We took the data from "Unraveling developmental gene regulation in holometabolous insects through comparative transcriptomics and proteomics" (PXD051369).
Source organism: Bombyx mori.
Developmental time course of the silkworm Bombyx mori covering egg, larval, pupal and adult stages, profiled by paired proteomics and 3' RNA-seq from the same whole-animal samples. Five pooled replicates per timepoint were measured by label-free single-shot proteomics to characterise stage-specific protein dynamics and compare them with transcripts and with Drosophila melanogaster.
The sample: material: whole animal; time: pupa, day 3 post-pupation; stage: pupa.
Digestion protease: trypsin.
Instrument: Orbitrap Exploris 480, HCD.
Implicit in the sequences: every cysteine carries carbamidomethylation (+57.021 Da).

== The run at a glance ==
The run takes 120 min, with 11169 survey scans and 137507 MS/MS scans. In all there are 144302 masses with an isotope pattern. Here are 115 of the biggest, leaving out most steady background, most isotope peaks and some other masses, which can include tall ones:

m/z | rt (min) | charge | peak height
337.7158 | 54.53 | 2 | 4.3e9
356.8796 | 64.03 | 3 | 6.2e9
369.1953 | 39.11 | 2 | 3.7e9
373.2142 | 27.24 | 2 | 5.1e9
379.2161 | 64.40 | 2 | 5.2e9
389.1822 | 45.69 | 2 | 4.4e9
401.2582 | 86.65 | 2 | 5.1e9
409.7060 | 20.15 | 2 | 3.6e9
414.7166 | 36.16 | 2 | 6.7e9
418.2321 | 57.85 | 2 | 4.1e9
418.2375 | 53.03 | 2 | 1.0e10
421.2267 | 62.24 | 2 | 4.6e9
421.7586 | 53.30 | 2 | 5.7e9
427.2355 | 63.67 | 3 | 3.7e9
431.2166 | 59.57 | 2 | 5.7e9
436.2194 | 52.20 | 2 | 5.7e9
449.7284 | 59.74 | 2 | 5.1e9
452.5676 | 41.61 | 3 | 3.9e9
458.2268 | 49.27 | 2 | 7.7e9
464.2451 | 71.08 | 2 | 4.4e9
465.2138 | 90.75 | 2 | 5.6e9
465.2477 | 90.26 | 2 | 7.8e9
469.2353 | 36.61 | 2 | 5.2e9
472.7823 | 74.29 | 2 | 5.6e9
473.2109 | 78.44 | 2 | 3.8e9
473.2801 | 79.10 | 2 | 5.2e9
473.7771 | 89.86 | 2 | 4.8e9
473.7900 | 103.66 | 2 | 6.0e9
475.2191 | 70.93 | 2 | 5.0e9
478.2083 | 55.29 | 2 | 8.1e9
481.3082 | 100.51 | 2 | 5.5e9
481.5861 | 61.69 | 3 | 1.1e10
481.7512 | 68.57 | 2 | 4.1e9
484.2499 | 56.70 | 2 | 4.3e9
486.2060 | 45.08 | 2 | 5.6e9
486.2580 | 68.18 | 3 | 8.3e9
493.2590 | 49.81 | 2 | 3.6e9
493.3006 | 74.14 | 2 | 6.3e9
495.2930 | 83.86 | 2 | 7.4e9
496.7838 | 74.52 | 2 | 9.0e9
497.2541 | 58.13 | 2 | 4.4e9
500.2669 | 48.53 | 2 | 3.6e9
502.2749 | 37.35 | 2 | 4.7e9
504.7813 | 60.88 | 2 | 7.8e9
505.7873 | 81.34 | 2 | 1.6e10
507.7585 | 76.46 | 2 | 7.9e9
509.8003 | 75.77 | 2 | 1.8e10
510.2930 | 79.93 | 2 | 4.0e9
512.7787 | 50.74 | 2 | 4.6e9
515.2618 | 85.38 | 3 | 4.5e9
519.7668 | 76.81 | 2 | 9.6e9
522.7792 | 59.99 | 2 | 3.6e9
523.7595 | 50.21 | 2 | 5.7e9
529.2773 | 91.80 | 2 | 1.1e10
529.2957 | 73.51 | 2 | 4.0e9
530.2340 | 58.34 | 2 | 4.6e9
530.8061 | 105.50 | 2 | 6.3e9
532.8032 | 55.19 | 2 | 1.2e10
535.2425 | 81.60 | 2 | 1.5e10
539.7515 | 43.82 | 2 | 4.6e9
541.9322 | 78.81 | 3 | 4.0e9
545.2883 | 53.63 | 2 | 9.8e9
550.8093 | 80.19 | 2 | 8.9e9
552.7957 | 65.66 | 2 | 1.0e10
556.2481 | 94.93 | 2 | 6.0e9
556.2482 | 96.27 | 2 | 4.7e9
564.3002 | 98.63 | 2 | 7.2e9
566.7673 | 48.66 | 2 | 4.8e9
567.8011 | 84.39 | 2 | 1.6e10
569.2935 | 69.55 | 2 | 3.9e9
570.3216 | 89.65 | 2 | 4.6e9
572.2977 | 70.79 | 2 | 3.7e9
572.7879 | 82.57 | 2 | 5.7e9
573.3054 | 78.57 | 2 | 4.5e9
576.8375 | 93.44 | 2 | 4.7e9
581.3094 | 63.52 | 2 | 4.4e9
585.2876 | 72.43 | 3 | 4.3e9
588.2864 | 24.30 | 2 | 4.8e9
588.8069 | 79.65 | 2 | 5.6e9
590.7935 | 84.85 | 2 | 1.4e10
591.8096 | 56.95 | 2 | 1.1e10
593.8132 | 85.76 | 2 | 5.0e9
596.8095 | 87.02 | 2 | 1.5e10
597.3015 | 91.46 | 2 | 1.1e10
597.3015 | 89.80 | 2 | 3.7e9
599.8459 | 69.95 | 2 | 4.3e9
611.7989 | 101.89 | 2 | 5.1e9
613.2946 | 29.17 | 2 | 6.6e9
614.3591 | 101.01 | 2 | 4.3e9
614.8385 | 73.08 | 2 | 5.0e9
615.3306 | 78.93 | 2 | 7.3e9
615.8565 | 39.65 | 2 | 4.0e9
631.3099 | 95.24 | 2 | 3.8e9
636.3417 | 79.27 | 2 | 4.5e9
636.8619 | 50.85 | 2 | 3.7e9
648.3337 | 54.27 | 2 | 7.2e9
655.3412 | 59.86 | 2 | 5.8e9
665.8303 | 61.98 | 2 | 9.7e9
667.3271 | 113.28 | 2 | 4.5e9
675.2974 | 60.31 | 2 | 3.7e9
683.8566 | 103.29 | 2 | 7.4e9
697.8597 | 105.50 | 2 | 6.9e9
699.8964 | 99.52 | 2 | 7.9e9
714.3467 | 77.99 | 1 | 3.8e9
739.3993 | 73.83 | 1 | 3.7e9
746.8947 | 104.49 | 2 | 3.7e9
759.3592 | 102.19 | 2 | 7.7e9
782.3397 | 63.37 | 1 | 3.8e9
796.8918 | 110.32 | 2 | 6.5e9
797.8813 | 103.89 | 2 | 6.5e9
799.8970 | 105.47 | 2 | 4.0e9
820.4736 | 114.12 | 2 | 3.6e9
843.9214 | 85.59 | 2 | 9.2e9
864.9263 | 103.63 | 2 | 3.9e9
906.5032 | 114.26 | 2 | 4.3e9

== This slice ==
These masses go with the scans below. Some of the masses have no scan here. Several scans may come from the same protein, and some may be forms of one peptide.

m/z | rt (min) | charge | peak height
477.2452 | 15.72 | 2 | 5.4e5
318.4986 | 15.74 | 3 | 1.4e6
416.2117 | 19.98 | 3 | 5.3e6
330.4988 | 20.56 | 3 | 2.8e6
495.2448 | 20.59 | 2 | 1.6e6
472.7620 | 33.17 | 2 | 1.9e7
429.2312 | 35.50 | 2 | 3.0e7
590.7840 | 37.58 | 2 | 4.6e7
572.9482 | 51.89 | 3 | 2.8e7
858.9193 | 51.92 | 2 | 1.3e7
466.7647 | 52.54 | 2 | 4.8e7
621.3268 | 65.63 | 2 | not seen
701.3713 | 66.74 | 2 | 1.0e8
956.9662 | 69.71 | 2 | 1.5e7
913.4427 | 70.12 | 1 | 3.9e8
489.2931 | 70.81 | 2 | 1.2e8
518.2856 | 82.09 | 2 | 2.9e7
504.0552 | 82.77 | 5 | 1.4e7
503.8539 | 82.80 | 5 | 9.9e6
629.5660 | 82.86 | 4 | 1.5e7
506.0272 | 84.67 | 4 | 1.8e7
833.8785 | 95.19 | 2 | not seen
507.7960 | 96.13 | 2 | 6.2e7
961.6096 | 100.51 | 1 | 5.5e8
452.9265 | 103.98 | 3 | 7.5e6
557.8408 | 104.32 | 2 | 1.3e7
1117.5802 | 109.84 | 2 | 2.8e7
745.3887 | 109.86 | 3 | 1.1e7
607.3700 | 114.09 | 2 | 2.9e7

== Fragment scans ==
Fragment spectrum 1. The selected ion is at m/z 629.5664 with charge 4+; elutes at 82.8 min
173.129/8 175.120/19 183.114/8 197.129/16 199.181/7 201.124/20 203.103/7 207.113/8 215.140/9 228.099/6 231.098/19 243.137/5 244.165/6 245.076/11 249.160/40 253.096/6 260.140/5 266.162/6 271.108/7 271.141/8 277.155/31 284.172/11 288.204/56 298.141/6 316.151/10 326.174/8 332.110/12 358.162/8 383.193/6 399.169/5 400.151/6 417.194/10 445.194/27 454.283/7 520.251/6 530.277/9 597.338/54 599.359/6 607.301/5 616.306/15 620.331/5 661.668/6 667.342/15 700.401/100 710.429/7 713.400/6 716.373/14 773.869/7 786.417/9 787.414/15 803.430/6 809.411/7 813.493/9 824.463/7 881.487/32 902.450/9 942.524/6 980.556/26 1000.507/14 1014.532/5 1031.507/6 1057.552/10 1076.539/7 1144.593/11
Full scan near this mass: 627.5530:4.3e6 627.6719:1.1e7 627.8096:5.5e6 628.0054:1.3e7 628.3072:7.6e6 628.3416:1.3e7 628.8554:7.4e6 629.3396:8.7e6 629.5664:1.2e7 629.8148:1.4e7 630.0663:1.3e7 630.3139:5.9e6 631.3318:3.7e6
Best match: WTEVPVADHVETLNHAFDVAHK (prob. 90%)
Source protein: Karst (A0A8R2M7B4)
Matched peaks: y7 = 787.414 | y18^3 = 667.342 | y6 = 716.373 | y18^2 = 1000.507 | y2 = 284.172 | y16^2 = 902.450 | y4 = 454.283 | y14^2 = 809.411 | b18^2 = 1031.507 | y2-H2O = 266.162 | a2 = 260.140 | b3-H2O = 399.169
Probably co-isolated: LSDEIPTVDLR/2 at m/z 629.34, with y1 = 175.120 | b2 = 201.124 | y2 = 288.204 | b3 = 316.151 | b4 = 445.194 | y6 = 700.401 | y7 = 813.493 | y9 = 1057.552 | y10 = 1144.593

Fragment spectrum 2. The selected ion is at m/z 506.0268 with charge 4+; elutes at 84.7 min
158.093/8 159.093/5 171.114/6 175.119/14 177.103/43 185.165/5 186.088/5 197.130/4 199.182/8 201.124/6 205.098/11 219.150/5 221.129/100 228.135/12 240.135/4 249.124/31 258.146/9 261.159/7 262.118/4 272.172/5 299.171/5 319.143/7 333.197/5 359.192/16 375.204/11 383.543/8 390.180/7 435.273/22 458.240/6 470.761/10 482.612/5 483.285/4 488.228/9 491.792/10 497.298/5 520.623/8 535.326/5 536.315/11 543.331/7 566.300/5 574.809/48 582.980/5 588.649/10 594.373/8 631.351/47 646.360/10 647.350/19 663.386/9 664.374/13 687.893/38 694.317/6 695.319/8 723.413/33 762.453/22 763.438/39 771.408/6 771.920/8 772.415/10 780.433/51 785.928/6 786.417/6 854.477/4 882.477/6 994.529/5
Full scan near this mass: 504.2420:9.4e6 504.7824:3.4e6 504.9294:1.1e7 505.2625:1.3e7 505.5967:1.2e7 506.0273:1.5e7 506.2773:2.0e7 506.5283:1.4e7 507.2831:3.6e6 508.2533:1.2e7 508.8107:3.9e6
Best match: SGLGFNALIHAHRPDLFR (prob. 99%)
Source protein: Karst (A0A8R2M7B4)
Matched peaks: y13^2 = 780.433 | y9^2 = 574.809 | y10^2 = 631.351 | GF-CO internal = 177.103 | y11^2 = 687.893 | y12^2 = 723.413 | y3 = 435.273 | y5 = 647.350 | y1 = 175.119 | GLG internal = 228.135 | GLGF internal = 375.204 | GF internal = 205.098 | y15^3 = 588.649 | y7^2 = 470.761 | y13-NH3^2 iso1 = 772.415 | b3 = 258.146 | y13-NH3^2 = 771.920 | y9^3 = 383.543 | y13^3 = 520.623 | y1-NH3 = 158.093 | GFNA internal = 390.180 | LF internal = 261.159 | GFN internal = 319.143 | GL internal = 171.114 | y15^2 = 882.477 | y9-NH3^2 = 566.300 | y12^3 = 482.612 | y8-NH3 = 994.529 | NA internal = 186.088 | NAL internal = 299.171 | b3-H2O = 240.135 | FN internal = 262.118

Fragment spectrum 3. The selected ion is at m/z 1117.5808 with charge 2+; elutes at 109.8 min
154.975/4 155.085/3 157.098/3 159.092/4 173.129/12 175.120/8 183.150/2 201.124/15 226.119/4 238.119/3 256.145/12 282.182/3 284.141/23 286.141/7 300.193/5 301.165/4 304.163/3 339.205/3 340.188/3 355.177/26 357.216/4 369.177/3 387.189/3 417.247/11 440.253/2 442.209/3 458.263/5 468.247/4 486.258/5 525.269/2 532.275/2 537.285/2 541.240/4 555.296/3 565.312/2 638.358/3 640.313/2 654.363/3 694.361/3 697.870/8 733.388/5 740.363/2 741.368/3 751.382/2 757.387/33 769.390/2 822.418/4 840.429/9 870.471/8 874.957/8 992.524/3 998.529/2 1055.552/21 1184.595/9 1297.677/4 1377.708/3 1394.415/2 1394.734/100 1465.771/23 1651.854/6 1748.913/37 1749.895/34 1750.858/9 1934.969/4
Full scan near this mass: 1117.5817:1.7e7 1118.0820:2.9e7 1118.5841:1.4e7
Best match: SLVGEPWAPLEGQLPQDLER (prob. 99%)
Source protein: Karst (A0A8R2M7B4)
Matched peaks: y12 = 1394.734 | y15 = 1748.913 | y6 = 757.387 | PWA internal = 355.177 | PW internal = 284.141 | y13 = 1465.771 | y9 = 1055.552 | b2 = 201.124 | a2 = 173.129 | PW-CO internal = 256.145 | y3 = 417.247 | b8 = 840.429 | y10 = 1184.595 | y15^2 = 874.957 | y7 = 870.471 | y12^2 = 697.870 | y1 = 175.120 | VGE internal = 286.141 | y14 = 1651.854 | b5 = 486.258 | a5 = 458.263 | y13^2 = 733.388 | b3 = 300.193 | y11 = 1297.677 | b4 = 357.216 | b5-H2O = 468.247 | PQ internal = 226.119 | imm W = 159.092 | b8-H2O = 822.418 | y17 = 1934.969 | y12-NH3 = 1377.708 | PLEGQL internal = 638.358 | VG internal = 157.098 | PWAPLE internal = 694.361 | b3-H2O = 282.182 | b4-H2O = 339.205 | y2 = 304.163 | PLE internal = 340.188 | y8 = 998.529 | b7 = 769.390 | PWAPL internal = 565.312 | PLEGQ internal = 525.269 | b7-H2O = 751.382 | y4 = 532.275 | y6-NH3 = 740.363

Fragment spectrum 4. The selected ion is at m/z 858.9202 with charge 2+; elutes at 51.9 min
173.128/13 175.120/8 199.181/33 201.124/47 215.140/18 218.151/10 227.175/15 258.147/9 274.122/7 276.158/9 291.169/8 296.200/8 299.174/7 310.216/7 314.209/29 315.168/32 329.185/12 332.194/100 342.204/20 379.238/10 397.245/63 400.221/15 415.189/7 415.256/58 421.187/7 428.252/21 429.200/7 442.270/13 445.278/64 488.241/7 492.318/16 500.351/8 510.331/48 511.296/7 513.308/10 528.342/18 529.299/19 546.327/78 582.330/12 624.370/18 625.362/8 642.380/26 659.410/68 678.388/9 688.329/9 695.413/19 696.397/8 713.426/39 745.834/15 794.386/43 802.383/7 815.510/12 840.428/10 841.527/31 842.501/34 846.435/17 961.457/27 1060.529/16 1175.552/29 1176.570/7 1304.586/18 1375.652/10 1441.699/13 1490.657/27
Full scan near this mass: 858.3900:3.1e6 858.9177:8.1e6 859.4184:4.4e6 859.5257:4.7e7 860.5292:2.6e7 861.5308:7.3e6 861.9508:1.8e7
Best match: LLDAEDVDTTRPDEK (prob. 99%)
Source protein: Karst (A0A8R2M7B4)
Matched peaks: a2 = 199.181 | a3 = 314.209 | y10 = 1175.552 | y8 = 961.457 | y13 = 1490.657 | b3 = 342.204 | y11 = 1304.586 | y7 = 846.435 | y9 = 1060.529 | b2 = 227.175 | y13^2 = 745.834 | b13 = 1441.699 | y12 = 1375.652 | y2-H2O = 258.147 | y2 = 276.158 | y12^2 = 688.329 | LDAE internal = 429.200 | y4 = 488.241 | y14^2 = 802.383

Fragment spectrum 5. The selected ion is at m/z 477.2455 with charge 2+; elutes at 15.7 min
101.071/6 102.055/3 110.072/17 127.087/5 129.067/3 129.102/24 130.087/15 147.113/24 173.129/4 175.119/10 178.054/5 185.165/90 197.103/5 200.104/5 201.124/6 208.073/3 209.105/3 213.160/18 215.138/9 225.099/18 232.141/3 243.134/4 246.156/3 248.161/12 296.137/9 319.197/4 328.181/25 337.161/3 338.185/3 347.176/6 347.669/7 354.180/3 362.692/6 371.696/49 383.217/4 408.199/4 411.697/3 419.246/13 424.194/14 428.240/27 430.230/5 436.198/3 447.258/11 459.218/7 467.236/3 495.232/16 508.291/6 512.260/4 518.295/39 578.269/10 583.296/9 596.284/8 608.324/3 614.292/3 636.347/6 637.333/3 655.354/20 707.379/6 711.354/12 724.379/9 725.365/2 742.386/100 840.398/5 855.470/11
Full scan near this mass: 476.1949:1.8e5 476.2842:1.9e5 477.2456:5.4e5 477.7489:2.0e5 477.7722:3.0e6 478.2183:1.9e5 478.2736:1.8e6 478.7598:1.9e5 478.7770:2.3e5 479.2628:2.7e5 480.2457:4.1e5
Best match: LEQAEHAR (prob. 90%)
Source protein: Karst (A0A8R2M7B4)
Matched peaks: imm H = 110.072 | y4-NH3 = 495.232 | y6 = 711.354 | y1 = 175.119 | y5 = 583.296 | a2 = 215.138 | y6-NH3^2 = 347.669 | imm Q = 101.071 | y6-H2O^2 = 347.176 | y7 = 840.398 | y3 = 383.217 | y4 = 512.260 | b2 = 243.134 | y7-H2O^2 = 411.697 | y2 = 246.156 | imm E = 102.055
Probably co-isolated: VISHAQATK/2 at m/z 477.77, with y1 = 147.113 | b2 = 213.160 | y2 = 248.161 | y3 = 319.197 | y4 = 447.258 | b5 = 508.291 | y5 = 518.295 | b6 = 636.347 | y6 = 655.354 | y7 = 742.386 | y8 = 855.470

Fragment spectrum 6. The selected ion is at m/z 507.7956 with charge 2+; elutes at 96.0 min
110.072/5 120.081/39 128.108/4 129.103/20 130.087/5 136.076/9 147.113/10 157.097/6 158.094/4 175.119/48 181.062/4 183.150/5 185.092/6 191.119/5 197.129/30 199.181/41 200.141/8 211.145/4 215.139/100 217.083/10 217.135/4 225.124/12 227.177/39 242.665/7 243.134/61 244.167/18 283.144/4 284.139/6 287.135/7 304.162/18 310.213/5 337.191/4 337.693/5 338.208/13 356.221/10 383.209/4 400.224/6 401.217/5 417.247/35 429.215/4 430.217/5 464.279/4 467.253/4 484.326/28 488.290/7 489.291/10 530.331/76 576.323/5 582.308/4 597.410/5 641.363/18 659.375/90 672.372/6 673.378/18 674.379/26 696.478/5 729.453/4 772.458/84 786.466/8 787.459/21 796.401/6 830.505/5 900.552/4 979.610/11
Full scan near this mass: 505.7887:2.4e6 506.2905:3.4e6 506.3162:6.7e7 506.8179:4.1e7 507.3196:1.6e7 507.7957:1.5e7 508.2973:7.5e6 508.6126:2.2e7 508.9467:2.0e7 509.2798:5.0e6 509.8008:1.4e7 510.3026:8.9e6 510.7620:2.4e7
Best match: ELLELLER (prob. 99%)
Source protein: Karst (A0A8R2M7B4)
Matched peaks: a2 = 215.139 | y5 = 659.375 | y6 = 772.458 | y4 = 530.331 | b2 = 243.134 | y1 = 175.119 | LL-CO internal = 199.181 | LL internal = 227.177 | y3 = 417.247 | y5-H2O = 641.363 | y2 = 304.162 | b3-H2O = 338.208 | b2-H2O = 225.124 | b3 = 356.221 | y2-NH3 = 287.135 | y3-NH3 = 400.224 | b4-H2O = 467.253 | y1-NH3 = 158.094

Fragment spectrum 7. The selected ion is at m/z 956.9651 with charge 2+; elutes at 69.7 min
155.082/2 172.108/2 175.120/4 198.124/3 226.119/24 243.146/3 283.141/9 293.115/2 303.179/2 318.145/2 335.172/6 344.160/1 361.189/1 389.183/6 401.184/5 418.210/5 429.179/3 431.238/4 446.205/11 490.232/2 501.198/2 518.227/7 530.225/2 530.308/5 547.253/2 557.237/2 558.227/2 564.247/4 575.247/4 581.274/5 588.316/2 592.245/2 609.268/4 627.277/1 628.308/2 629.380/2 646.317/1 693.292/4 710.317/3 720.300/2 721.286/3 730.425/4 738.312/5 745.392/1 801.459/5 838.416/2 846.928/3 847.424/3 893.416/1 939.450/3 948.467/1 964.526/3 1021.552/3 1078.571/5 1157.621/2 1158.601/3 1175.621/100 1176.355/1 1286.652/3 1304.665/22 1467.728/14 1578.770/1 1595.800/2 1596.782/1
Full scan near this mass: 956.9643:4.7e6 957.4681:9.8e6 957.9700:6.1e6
Best match: YGPQYEPGGYATVVQQR (prob. 99%)
Source protein: Karst (A0A8R2M7B4)
Matched peaks: y11 = 1175.621 | PQ internal = 226.119 | y12 = 1304.665 | y13 = 1467.728 | b4 = 446.205 | GPQ internal = 283.141 | PQYE internal = 518.227 | PQY internal = 389.183 | a4 = 418.210 | y10 = 1078.571 | b6 = 738.312 | a5 = 581.274 | y7 = 801.459 | y4 = 530.308 | y1 = 175.120 | b5 = 609.268 | y3 = 431.238 | y6 = 730.425 | y15^2 iso1 = 847.424 | PQ-CO internal = 198.124 | y11-NH3 = 1158.601 | y9 = 1021.552 | a6 = 710.317 | y8 = 964.526 | y15^2 = 846.928 | b6-NH3 = 721.286 | y12-H2O = 1286.652 | b4-NH3 = 429.179 | b5-NH3 = 592.245 | y11^2 = 588.316 | b6-H2O = 720.300 | y14 = 1595.800 | y2 = 303.179 | PGGYAT internal = 547.253 | y15-NH3^2 = 838.416 | y5 = 629.380 | YE internal = 293.115 | GP internal = 155.082 | y11-H2O = 1157.621 | b3 = 318.145 | y14-NH3 = 1578.770

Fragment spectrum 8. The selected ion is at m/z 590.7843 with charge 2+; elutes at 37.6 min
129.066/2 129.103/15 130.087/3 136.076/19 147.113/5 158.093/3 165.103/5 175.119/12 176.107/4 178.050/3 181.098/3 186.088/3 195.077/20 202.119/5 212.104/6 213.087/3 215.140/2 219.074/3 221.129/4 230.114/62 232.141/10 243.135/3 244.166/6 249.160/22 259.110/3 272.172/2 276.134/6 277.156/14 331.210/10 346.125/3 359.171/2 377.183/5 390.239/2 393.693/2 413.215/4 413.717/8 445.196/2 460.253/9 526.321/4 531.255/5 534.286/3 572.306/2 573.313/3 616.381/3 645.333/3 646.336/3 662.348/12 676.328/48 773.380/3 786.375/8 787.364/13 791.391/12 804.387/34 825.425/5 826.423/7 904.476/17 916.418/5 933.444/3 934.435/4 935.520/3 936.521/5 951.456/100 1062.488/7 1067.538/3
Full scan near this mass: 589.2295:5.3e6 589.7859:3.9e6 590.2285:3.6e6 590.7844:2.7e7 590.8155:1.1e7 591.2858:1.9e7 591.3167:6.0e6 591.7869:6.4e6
Best match: TQFQSEEVGR (prob. 99%)
Source protein: Karst (A0A8R2M7B4)
Matched peaks: y8 = 951.456 | b2 = 230.114 | y6 = 676.328 | y7 = 804.387 | y7-NH3 = 787.364 | y1 = 175.119 | y3 = 331.210 | y2 = 232.141 | y4 = 460.253 | y7-H2O = 786.375 | y9-NH3 = 1062.488 | QF internal = 276.134 | b2-H2O = 212.104 | y9-H2O^2 = 531.255 | a2 = 202.119 | b3 = 377.183 | y8-NH3 = 934.435 | y8-H2O = 933.444 | b2-NH3 = 213.087 | y1-NH3 = 158.093 | SEE internal = 346.125 | b3-H2O = 359.171 | SEEV internal = 445.196 | y7-H2O^2 = 393.693
Probably co-isolated: LYLEAGGSKDK/2 at m/z 590.82, with y1 = 147.113 | b2 = 277.156 | b3 = 390.239 | y5 = 534.286 | y7 = 662.348 | b8 = 791.391 | y9 = 904.476 | y10 = 1067.538

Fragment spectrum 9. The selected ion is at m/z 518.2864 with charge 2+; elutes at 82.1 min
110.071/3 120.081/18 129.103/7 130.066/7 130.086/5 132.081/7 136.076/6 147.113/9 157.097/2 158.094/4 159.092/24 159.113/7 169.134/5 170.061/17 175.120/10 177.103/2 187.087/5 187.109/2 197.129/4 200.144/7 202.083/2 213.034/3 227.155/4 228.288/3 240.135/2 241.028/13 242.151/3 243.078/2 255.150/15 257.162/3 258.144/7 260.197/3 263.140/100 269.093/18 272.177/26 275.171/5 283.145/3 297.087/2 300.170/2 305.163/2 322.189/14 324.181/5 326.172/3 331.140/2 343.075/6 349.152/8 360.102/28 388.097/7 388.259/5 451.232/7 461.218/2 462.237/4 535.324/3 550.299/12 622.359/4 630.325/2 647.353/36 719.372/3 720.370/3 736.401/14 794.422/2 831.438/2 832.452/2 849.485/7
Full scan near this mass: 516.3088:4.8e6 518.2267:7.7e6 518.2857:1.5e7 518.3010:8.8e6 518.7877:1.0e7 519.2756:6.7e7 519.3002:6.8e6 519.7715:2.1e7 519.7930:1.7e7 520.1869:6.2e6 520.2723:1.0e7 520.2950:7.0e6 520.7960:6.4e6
Best match: WINSFLQK (prob. 99%)
Source protein: Karst (A0A8R2M7B4)
Matched peaks: a2 = 272.177 | imm W = 159.092 | imm F = 120.081 | y6 = 736.401 | y1 = 147.113 | NSF internal = 349.152 | y1-H2O = 129.103 | y7 = 849.485 | y2-NH3 = 258.144 | y1-NH3 = 130.086 | y3 = 388.259 | y2 = 275.171 | y5 = 622.359 | INSF internal = 462.237 | y2-H2O = 257.162 | y6-NH3 = 719.372 | y4 = 535.324 | NSF-H2O internal = 331.140 | y7-NH3 = 832.452 | b2 = 300.170

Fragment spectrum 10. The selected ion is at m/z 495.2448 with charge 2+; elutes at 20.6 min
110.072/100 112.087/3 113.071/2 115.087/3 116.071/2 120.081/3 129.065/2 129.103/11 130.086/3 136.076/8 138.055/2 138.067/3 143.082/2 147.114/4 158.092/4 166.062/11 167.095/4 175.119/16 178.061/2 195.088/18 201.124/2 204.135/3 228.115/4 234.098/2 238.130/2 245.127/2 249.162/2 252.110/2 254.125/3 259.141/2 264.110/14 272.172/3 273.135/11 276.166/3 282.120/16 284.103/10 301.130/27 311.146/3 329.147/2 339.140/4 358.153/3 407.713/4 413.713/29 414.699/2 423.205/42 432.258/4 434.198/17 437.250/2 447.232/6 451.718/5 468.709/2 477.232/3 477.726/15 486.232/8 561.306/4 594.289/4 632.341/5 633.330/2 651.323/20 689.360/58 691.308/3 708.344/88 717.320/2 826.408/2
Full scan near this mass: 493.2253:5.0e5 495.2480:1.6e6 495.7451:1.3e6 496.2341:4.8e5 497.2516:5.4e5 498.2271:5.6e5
Best match: YHGAEAVSR (prob. 99%)
Source protein: Karst (A0A8R2M7B4)
Matched peaks: imm H = 110.072 | y7 = 689.360 | y8^2 = 413.713 | b2 = 301.130 | HG internal = 195.088 | y1 = 175.119 | a2 = 273.135 | imm Y = 136.076 | y6 = 632.341 | HG-CO internal = 167.095 | y4 = 432.258 | y5 = 561.306 | y1-NH3 = 158.092 | imm R-NH3 = 112.087 | b3 = 358.153 | GAEA internal = 329.147 | y2-NH3 = 245.127 | GA internal = 129.065

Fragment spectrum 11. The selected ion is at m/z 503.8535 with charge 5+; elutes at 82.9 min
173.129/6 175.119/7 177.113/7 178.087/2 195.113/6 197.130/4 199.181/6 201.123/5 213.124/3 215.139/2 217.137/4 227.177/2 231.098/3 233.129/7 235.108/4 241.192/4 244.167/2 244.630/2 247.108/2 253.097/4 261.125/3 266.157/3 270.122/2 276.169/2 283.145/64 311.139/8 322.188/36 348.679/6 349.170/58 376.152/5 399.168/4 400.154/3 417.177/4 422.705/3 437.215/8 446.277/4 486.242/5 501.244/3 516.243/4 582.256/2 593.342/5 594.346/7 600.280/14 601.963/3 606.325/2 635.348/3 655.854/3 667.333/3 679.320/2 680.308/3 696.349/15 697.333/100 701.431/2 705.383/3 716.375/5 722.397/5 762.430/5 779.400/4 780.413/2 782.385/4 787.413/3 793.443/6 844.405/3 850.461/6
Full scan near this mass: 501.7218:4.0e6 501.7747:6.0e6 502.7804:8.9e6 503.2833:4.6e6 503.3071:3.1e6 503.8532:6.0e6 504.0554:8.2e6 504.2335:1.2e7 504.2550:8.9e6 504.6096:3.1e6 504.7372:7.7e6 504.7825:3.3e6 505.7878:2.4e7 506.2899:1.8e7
The same neutral mass as scan 1, at another charge and at about the same time. Recurring here: that scan's y6, y7 and y18^3.
Best match: WTEVPVADHVETLNHAFDVAHK (prob. 60%)
Source protein: Karst (A0A8R2M7B4), if the peptide is right
Matched peaks: y6 = 716.375 | b3-H2O = 399.168 | b3 = 417.177 | b4 = 516.243 | y7 = 787.413 | y16^3 = 601.963 | y18^3 = 667.333 | b2-H2O = 270.122

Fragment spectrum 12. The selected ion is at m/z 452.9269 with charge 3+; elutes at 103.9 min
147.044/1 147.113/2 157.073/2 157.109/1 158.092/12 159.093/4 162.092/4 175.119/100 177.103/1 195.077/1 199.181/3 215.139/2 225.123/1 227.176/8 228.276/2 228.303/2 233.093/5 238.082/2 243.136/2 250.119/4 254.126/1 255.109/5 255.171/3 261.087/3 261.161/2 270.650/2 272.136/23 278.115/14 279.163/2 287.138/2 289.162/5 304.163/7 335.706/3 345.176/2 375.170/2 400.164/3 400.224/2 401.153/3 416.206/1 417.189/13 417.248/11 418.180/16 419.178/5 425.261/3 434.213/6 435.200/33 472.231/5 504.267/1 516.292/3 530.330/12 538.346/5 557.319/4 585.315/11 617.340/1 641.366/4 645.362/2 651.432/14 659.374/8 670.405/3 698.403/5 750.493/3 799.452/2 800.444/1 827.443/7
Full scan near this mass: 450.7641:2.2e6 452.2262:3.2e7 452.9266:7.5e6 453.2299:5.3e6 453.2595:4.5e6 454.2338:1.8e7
Relative to scan 6, this peptide measures about 342.18 Da heavier. Recurring here: that scan's y1, y2, y3, y4 and y5. Moved by the same mass: scan 6's b2 to 585.315 (b4 here), b3 to 698.403 (b5 here).
Best match: WRELLELLER (prob. 99%)
Source protein: Karst (A0A8R2M7B4)
Matched peaks: y1 = 175.119 | y1-NH3 = 158.092 | y4 = 530.330 | y3 = 417.248 | b4 = 585.315 | LL internal = 227.176 | y5 = 659.374 | y2 = 304.163 | b6 = 827.443 | b5 = 698.403 | b3 = 472.231 | y5-H2O = 641.366 | imm W = 159.093 | a4 = 557.319 | a5 = 670.405 | LL-CO internal = 199.181 | y2-NH3 = 287.138 | EL internal = 243.136 | y3-NH3 = 400.224 | a6 = 799.452 | EL-CO internal = 215.139 | EL-H2O internal = 225.123 | y1-H2O = 157.109

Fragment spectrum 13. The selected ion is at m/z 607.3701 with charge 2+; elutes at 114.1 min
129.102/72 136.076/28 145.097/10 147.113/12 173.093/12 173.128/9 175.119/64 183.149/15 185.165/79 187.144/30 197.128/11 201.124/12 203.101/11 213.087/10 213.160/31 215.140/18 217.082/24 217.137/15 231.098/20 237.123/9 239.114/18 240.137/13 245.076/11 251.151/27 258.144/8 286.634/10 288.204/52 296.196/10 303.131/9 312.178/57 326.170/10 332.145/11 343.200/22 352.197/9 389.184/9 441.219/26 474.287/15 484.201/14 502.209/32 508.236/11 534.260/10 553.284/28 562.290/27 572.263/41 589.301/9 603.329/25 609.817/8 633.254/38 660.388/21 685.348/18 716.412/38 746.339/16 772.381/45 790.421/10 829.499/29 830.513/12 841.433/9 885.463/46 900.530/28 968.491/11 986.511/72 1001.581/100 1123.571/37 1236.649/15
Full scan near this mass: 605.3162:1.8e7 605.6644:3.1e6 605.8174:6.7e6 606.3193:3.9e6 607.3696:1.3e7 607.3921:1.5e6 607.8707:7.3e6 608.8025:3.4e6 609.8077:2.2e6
Best match: LVTALLEWIR (prob. 99%)
Source protein: Karst (A0A8R2M7B4)
Matched peaks: y8 = 1001.581 | a2 = 185.165 | y1 = 175.119 | y2 = 288.204 | y5 = 716.412 | b2 = 213.160 | y6 = 829.499 | y7 = 900.530 | y4 = 603.329 | y3 = 474.287 | b3-H2O = 296.196

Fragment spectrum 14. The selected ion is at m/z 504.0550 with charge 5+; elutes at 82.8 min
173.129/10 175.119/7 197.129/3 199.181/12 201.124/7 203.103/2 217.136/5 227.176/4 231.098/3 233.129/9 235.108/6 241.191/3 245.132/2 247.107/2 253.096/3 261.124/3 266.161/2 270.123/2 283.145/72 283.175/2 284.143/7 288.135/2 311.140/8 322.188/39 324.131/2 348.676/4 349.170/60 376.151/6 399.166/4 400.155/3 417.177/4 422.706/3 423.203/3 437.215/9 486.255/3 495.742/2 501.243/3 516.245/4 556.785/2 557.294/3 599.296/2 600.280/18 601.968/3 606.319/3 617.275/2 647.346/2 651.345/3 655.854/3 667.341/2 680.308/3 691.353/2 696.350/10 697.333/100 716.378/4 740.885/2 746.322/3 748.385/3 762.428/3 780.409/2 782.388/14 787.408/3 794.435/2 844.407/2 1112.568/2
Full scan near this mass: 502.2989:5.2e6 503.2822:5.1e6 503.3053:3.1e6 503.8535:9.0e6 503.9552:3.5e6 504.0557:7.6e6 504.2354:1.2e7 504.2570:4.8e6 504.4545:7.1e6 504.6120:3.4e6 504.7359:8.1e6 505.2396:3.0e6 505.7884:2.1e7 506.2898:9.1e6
Best match: WTEVPVADHVETLNHAFDVAHK with an M+1 precursor (prob. 90%)
Source protein: Karst (A0A8R2M7B4)
Matched peaks: y6 = 716.378 | b4 = 516.245 | b3-H2O = 399.166 | b3 = 417.177 | y7 = 787.408 | y16^3 = 601.968 | b2-H2O = 270.123 | y2-H2O = 266.161 | y18^3 = 667.341 | b2 = 288.135 | y12^2 = 691.353 | y13^2 = 740.885

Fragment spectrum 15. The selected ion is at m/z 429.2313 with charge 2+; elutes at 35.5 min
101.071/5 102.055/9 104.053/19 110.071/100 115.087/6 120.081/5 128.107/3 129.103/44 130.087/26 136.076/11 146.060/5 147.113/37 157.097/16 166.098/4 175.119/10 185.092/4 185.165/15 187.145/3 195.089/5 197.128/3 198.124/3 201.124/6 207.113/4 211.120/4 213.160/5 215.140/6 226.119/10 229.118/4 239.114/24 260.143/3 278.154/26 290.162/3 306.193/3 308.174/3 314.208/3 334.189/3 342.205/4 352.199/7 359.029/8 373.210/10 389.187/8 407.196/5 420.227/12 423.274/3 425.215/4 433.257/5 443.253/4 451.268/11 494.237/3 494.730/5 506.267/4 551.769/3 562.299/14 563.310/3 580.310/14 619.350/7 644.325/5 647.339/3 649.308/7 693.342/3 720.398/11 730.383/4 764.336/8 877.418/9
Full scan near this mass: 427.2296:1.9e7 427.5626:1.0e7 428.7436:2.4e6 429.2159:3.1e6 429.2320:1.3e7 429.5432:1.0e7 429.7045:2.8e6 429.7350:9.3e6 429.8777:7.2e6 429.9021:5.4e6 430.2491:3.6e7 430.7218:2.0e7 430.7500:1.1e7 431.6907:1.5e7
Best match: HTLVEMK (prob. 99%)
Source protein: Karst (A0A8R2M7B4)
Matched peaks: imm H = 110.071 | y1-H2O = 129.103 | y1 = 147.113 | y1-NH3 = 130.087 | y2 = 278.154 | b2 = 239.114 | imm M = 104.053 | LV-CO internal = 185.165 | b5 = 580.310 | b5-H2O = 562.299 | precursor-H2O^2 = 420.227 | b4 = 451.268 | y6 = 720.398 | imm E = 102.055 | y3-H2O = 389.187 | y5 = 619.350 | b3 = 352.199 | TL internal = 215.140 | VE-CO internal = 201.124 | y3 = 407.196 | b4-H2O = 433.257 | LV internal = 213.160 | y4 = 506.267 | a2 = 211.120 | TLVE internal = 443.253 | VE internal = 229.118 | LVE internal = 342.205 | TL-CO internal = 187.145 | b3-H2O = 334.189 | y2-H2O = 260.143 | a4 = 423.274 | b6-H2O = 693.342 | TL-H2O internal = 197.128 | TLV internal = 314.208
Probably co-isolated: SPPQIDSHYSR/3 at m/z 429.54, with y1 = 175.119 | b2 = 185.092 | y3 = 425.215 | y5 = 649.308 | y6 = 764.336 | y7 = 877.418

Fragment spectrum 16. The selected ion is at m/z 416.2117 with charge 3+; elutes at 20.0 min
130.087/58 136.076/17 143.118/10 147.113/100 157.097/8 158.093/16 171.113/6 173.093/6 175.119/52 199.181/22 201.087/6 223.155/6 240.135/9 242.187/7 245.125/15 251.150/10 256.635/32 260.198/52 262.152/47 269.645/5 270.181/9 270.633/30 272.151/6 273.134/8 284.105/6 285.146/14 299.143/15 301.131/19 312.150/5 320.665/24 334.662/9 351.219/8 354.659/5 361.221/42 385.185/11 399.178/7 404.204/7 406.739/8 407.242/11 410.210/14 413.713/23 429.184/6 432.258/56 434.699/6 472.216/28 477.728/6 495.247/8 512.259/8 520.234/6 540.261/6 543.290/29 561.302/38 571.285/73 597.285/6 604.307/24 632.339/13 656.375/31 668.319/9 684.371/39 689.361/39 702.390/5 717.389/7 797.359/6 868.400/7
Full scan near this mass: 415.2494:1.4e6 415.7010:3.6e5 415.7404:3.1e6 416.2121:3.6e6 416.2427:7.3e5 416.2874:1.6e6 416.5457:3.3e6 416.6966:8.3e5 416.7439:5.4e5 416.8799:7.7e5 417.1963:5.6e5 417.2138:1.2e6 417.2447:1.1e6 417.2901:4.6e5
Against scan 10, this peptide measures about 257.14 Da heavier. The peaks in common include that scan's y1, y4, y5, y6, y7 and y8^2.
Best match: EKYHGAEAVSR (prob. 99%)
Source protein: Karst (A0A8R2M7B4)
Matched peaks: y4 = 432.258 | y1 = 175.119 | y2 = 262.152 | y3 = 361.221 | y7 = 689.361 | y5 = 561.302 | b4-H2O^2 = 270.633 | y5-H2O = 543.290 | y8^2 = 413.713 | YH internal = 301.131 | imm Y = 136.076 | y1-NH3 = 158.093 | b5-H2O^2 = 299.143 | y2-NH3 = 245.125 | precursor-H2O^3 = 410.210 | y6 = 632.339 | AV-CO internal = 143.118 | b2-H2O = 240.135 | b6-H2O = 668.319 | b6-H2O^2 = 334.662 | YH-CO internal = 273.134 | y9^2 = 495.247 | b8-H2O = 868.400 | b7-H2O = 797.359 | b4-H2O = 540.261 | b5-H2O = 597.285 | AE internal = 201.087 | AV internal = 171.113 | y5-H2O^2 = 272.151 | b8-H2O^2 = 434.699 | AE-CO internal = 173.093

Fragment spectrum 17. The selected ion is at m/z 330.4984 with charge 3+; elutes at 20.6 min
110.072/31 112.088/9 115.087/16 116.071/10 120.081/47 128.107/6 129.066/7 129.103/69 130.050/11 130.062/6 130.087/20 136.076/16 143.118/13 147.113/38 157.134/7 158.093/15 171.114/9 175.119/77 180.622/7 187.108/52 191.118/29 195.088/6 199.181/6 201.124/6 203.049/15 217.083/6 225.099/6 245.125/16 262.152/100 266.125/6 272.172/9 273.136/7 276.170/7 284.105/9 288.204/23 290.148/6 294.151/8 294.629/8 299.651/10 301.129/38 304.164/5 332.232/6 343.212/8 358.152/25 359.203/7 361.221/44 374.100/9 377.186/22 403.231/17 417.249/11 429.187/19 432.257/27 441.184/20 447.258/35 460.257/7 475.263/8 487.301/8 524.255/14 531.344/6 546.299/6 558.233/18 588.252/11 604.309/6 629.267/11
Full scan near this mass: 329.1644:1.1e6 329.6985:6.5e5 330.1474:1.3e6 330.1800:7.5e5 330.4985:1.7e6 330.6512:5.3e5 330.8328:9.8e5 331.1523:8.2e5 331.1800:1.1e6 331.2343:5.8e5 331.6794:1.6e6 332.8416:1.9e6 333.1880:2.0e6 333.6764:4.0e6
The same neutral mass as scan 10, at another charge and at about the same time. The peaks in common include that scan's b2, b3, y1 and y4.
Best match: YHGAEAVSR (prob. 99%)
Source protein: Karst (A0A8R2M7B4)
Matched peaks: y2 = 262.152 | y1 = 175.119 | y3 = 361.221 | b2 = 301.129 | imm H = 110.072 | y4 = 432.257 | b3 = 358.152 | b4 = 429.187 | b5 = 558.233 | y2-NH3 = 245.125 | imm Y = 136.076 | y1-NH3 = 158.093 | b6 = 629.267 | imm R-NH3 = 112.088 | y3-H2O = 343.212 | a2 = 273.136 | HGA internal = 266.125

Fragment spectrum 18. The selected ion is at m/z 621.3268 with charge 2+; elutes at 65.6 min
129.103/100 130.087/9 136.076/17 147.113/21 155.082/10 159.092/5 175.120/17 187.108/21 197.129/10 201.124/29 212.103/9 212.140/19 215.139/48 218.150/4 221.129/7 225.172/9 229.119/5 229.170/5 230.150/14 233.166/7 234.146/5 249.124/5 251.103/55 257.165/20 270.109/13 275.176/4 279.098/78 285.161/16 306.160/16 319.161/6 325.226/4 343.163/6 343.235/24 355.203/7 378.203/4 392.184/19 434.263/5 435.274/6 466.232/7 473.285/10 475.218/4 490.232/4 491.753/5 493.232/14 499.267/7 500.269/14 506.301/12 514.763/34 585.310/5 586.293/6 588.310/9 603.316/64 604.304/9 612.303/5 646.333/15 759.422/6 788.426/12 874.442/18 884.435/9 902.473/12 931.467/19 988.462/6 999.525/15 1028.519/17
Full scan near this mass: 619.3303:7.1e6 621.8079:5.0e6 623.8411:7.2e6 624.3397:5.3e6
Best match: ELPNSLDGIQR (prob. 90%)
Source protein: Karst (A0A8R2M7B4)
Matched peaks: a2 = 215.139 | y1 = 175.120 | y9 = 999.525 | y9^2 = 500.269 | y7 = 788.426 | y8 = 902.473 | y4 = 473.285 | y5 = 588.310 | y9-NH3^2 = 491.753

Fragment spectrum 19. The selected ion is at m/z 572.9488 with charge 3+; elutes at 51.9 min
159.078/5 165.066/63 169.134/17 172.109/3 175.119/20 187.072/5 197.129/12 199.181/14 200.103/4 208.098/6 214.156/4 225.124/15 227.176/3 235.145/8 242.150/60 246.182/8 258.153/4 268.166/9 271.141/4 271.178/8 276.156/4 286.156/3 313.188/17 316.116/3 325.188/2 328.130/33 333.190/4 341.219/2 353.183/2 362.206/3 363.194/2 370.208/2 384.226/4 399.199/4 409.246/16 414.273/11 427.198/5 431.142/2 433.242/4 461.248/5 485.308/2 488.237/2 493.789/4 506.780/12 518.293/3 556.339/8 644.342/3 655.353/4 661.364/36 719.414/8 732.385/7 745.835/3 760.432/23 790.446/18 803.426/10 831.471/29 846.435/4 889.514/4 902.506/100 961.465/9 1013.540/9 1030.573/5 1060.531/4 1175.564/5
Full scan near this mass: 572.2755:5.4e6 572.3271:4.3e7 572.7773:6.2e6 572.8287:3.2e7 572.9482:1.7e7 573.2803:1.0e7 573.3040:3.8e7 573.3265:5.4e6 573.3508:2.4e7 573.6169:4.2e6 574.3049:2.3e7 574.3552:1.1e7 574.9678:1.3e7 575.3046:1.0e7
Same neutral mass as scan 4, at another charge and at about the same time. Shared peaks include that scan's b2, y2, y4, y7, y8, y9, y10 and y13^2.
Best match: LLDAEDVDTTRPDEK (prob. 90%)
Source protein: Karst (A0A8R2M7B4)
Matched peaks: a2 = 199.181 | y8 = 961.465 | y10 = 1175.564 | y2 = 276.156 | y7 = 846.435 | y9 = 1060.531 | b2 = 227.176 | y13^2 = 745.835 | y5 = 644.342 | y4 = 488.237

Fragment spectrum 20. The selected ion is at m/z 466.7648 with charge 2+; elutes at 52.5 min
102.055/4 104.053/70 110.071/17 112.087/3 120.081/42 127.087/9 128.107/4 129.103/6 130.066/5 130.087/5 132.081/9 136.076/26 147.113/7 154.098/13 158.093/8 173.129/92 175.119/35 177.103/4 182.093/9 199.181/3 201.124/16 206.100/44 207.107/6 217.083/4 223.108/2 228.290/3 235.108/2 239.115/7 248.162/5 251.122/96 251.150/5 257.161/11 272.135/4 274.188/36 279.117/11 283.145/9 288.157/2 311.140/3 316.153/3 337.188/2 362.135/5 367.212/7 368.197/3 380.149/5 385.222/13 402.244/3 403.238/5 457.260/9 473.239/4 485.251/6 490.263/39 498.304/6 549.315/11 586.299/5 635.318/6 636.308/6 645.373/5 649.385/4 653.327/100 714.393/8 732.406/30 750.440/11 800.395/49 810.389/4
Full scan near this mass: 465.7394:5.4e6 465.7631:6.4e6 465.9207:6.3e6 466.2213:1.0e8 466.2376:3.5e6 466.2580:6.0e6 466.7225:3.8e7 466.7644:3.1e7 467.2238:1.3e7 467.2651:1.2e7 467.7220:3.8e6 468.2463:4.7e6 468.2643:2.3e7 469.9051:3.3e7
Best match: SLSFLHTK (prob. 99%)
Source protein: Karst (A0A8R2M7B4)
Matched peaks: a2 = 173.129 | imm F = 120.081 | y6 = 732.406 | imm H = 110.071 | b2 = 201.124 | y3 = 385.222 | y6-H2O = 714.393 | y3-H2O = 367.212 | y1 = 147.113 | y1-H2O = 129.103 | SFLH internal = 485.251 | y4 = 498.304 | y5 = 645.373 | y2 = 248.162 | y1-NH3 = 130.087 | y3-NH3 = 368.197 | b3 = 288.157

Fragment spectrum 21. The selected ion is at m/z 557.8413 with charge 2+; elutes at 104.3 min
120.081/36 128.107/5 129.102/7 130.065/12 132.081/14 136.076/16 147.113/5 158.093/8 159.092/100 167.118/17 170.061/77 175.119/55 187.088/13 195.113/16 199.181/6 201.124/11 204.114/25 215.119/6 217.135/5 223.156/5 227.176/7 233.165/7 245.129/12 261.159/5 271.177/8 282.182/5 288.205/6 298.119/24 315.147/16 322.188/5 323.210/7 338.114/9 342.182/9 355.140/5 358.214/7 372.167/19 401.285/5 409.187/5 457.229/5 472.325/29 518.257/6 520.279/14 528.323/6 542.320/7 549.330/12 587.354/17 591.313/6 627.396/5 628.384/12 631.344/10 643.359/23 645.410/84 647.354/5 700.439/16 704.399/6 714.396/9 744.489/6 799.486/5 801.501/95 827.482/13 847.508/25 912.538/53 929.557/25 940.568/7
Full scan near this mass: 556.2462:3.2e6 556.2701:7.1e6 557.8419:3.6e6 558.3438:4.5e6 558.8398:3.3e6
Best match: (ac)-LARLM(ox)ALLR (prob. 40%)
Source protein: Karst (A0A8R2M7B4), if the peptide is right
Matched peaks: y1 = 175.119 | y4 = 472.325 | b5 = 643.359 | b7 = 827.482 | precursor-NH3^2 = 549.330 | b6 = 714.396 | y2-NH3 = 271.177 | y1-NH3 = 158.093 | y6-NH3^2 = 358.214 | b8 = 940.568 | y2 = 288.205 | y3 = 401.285 | a1 = 128.107 | a7 = 799.486 | b5^2 = 322.188

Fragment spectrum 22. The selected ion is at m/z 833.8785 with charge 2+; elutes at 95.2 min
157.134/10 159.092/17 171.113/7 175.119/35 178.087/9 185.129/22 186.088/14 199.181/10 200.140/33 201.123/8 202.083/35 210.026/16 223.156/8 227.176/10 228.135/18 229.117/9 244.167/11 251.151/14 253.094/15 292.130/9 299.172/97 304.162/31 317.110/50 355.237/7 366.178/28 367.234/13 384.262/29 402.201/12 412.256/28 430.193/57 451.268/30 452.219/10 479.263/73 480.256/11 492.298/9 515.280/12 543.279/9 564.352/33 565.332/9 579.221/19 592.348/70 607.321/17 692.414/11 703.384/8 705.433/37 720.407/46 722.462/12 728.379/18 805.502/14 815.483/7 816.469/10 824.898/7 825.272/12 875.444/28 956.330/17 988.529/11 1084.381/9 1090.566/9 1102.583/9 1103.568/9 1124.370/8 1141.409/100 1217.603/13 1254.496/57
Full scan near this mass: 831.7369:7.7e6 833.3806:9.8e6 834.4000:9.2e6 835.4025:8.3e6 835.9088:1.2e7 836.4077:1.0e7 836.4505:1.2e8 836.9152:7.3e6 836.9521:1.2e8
Best match: IANIIGQMMDCDER with an M+1 precursor (prob. 99%)
Source protein: Karst (A0A8R2M7B4)
Matched peaks: y9 = 1141.409 | b3 = 299.172 | y10 = 1254.496 | y1 = 175.119 | b6-H2O = 564.352 | y2 = 304.162 | a4 = 384.262 | b4 = 412.256 | b2 = 185.129 | y4 = 579.221 | y7 = 956.330 | b7-H2O = 692.414 | a2 = 157.134 | b6-NH3 = 565.332 | y8 = 1084.381

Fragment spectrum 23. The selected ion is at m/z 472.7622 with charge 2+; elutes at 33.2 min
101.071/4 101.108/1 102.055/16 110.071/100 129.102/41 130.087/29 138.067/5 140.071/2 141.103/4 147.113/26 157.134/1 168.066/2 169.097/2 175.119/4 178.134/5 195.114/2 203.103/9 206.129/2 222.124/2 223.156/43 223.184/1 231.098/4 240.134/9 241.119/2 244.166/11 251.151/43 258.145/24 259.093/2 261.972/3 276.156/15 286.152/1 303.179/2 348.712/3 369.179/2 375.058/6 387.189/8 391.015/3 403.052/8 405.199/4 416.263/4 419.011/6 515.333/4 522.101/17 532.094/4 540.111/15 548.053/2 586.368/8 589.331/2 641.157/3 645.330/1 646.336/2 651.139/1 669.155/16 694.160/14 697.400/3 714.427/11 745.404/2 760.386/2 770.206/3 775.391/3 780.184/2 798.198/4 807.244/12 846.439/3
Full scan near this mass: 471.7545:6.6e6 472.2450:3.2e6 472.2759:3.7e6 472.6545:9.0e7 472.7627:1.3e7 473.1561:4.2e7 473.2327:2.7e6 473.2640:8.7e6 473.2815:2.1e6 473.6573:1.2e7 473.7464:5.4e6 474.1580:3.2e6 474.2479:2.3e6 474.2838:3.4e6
Best match: TEQAVLQR (prob. 90%)
Source protein: Karst (A0A8R2M7B4)
Matched peaks: imm E = 102.055 | y6 = 714.427 | a2 = 203.103 | y5 = 586.368 | y3 = 416.263 | imm Q = 101.071 | b2 = 231.098 | y4 = 515.333 | y1 = 175.119 | y6-NH3 = 697.400 | y2 = 303.179 | y2-NH3 = 286.152

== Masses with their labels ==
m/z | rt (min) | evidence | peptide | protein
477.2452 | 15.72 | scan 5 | LEQAEHAR | Karst (A0A8R2M7B4)
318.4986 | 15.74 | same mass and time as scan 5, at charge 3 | LEQAEHAR | Karst (A0A8R2M7B4)
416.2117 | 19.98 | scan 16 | EKYHGAEAVSR | Karst (A0A8R2M7B4)
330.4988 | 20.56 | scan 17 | YHGAEAVSR | Karst (A0A8R2M7B4)
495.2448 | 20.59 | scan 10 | YHGAEAVSR | Karst (A0A8R2M7B4)
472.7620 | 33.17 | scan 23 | TEQAVLQR | Karst (A0A8R2M7B4)
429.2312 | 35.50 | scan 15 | HTLVEMK | Karst (A0A8R2M7B4)
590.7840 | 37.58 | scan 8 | TQFQSEEVGR | Karst (A0A8R2M7B4)
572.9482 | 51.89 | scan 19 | LLDAEDVDTTRPDEK | Karst (A0A8R2M7B4)
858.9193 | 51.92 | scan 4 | LLDAEDVDTTRPDEK | Karst (A0A8R2M7B4)
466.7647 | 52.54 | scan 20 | SLSFLHTK | Karst (A0A8R2M7B4)
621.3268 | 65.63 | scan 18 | ELPNSLDGIQR | Karst (A0A8R2M7B4)
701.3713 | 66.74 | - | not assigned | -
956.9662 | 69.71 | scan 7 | YGPQYEPGGYATVVQQR | Karst (A0A8R2M7B4)
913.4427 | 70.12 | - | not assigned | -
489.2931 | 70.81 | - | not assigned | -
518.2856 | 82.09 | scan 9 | WINSFLQK | Karst (A0A8R2M7B4)
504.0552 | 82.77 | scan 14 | WTEVPVADHVETLNHAFDVAHK with an M+1 precursor | Karst (A0A8R2M7B4)
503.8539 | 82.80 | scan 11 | WTEVPVADHVETLNHAFDVAHK (uncertain) | Karst (A0A8R2M7B4), if the peptide is right
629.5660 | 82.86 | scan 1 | WTEVPVADHVETLNHAFDVAHK | Karst (A0A8R2M7B4)
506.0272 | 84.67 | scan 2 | SGLGFNALIHAHRPDLFR | Karst (A0A8R2M7B4)
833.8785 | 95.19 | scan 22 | IANIIGQMMDCDER with an M+1 precursor | Karst (A0A8R2M7B4)
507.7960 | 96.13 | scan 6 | ELLELLER | Karst (A0A8R2M7B4)
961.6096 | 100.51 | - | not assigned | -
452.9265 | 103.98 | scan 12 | WRELLELLER | Karst (A0A8R2M7B4)
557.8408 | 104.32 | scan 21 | (ac)-LARLM(ox)ALLR (only a guess) | Karst (A0A8R2M7B4), if the peptide is right
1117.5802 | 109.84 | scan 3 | SLVGEPWAPLEGQLPQDLER | Karst (A0A8R2M7B4)
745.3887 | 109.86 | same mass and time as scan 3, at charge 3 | SLVGEPWAPLEGQLPQDLER | Karst (A0A8R2M7B4)
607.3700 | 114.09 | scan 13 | LVTALLEWIR | Karst (A0A8R2M7B4)

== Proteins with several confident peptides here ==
- Scans 1, 2, 3, 4, 5, 6, 7, 8, 9, 10, 12, 13, 14, 15, 16, 17, 18, 19, 20, 22 and 23: 18 peptides of Karst (A0A8R2M7B4). These scans cover residues 22-38, 73-80, 129-136, 216-255, 262-276, 302-315, 322-331, 341-351, 387-406, 411-418, 503-531 and 554-570 of its 4123 residues. Scans 11 and 21 may belong here too.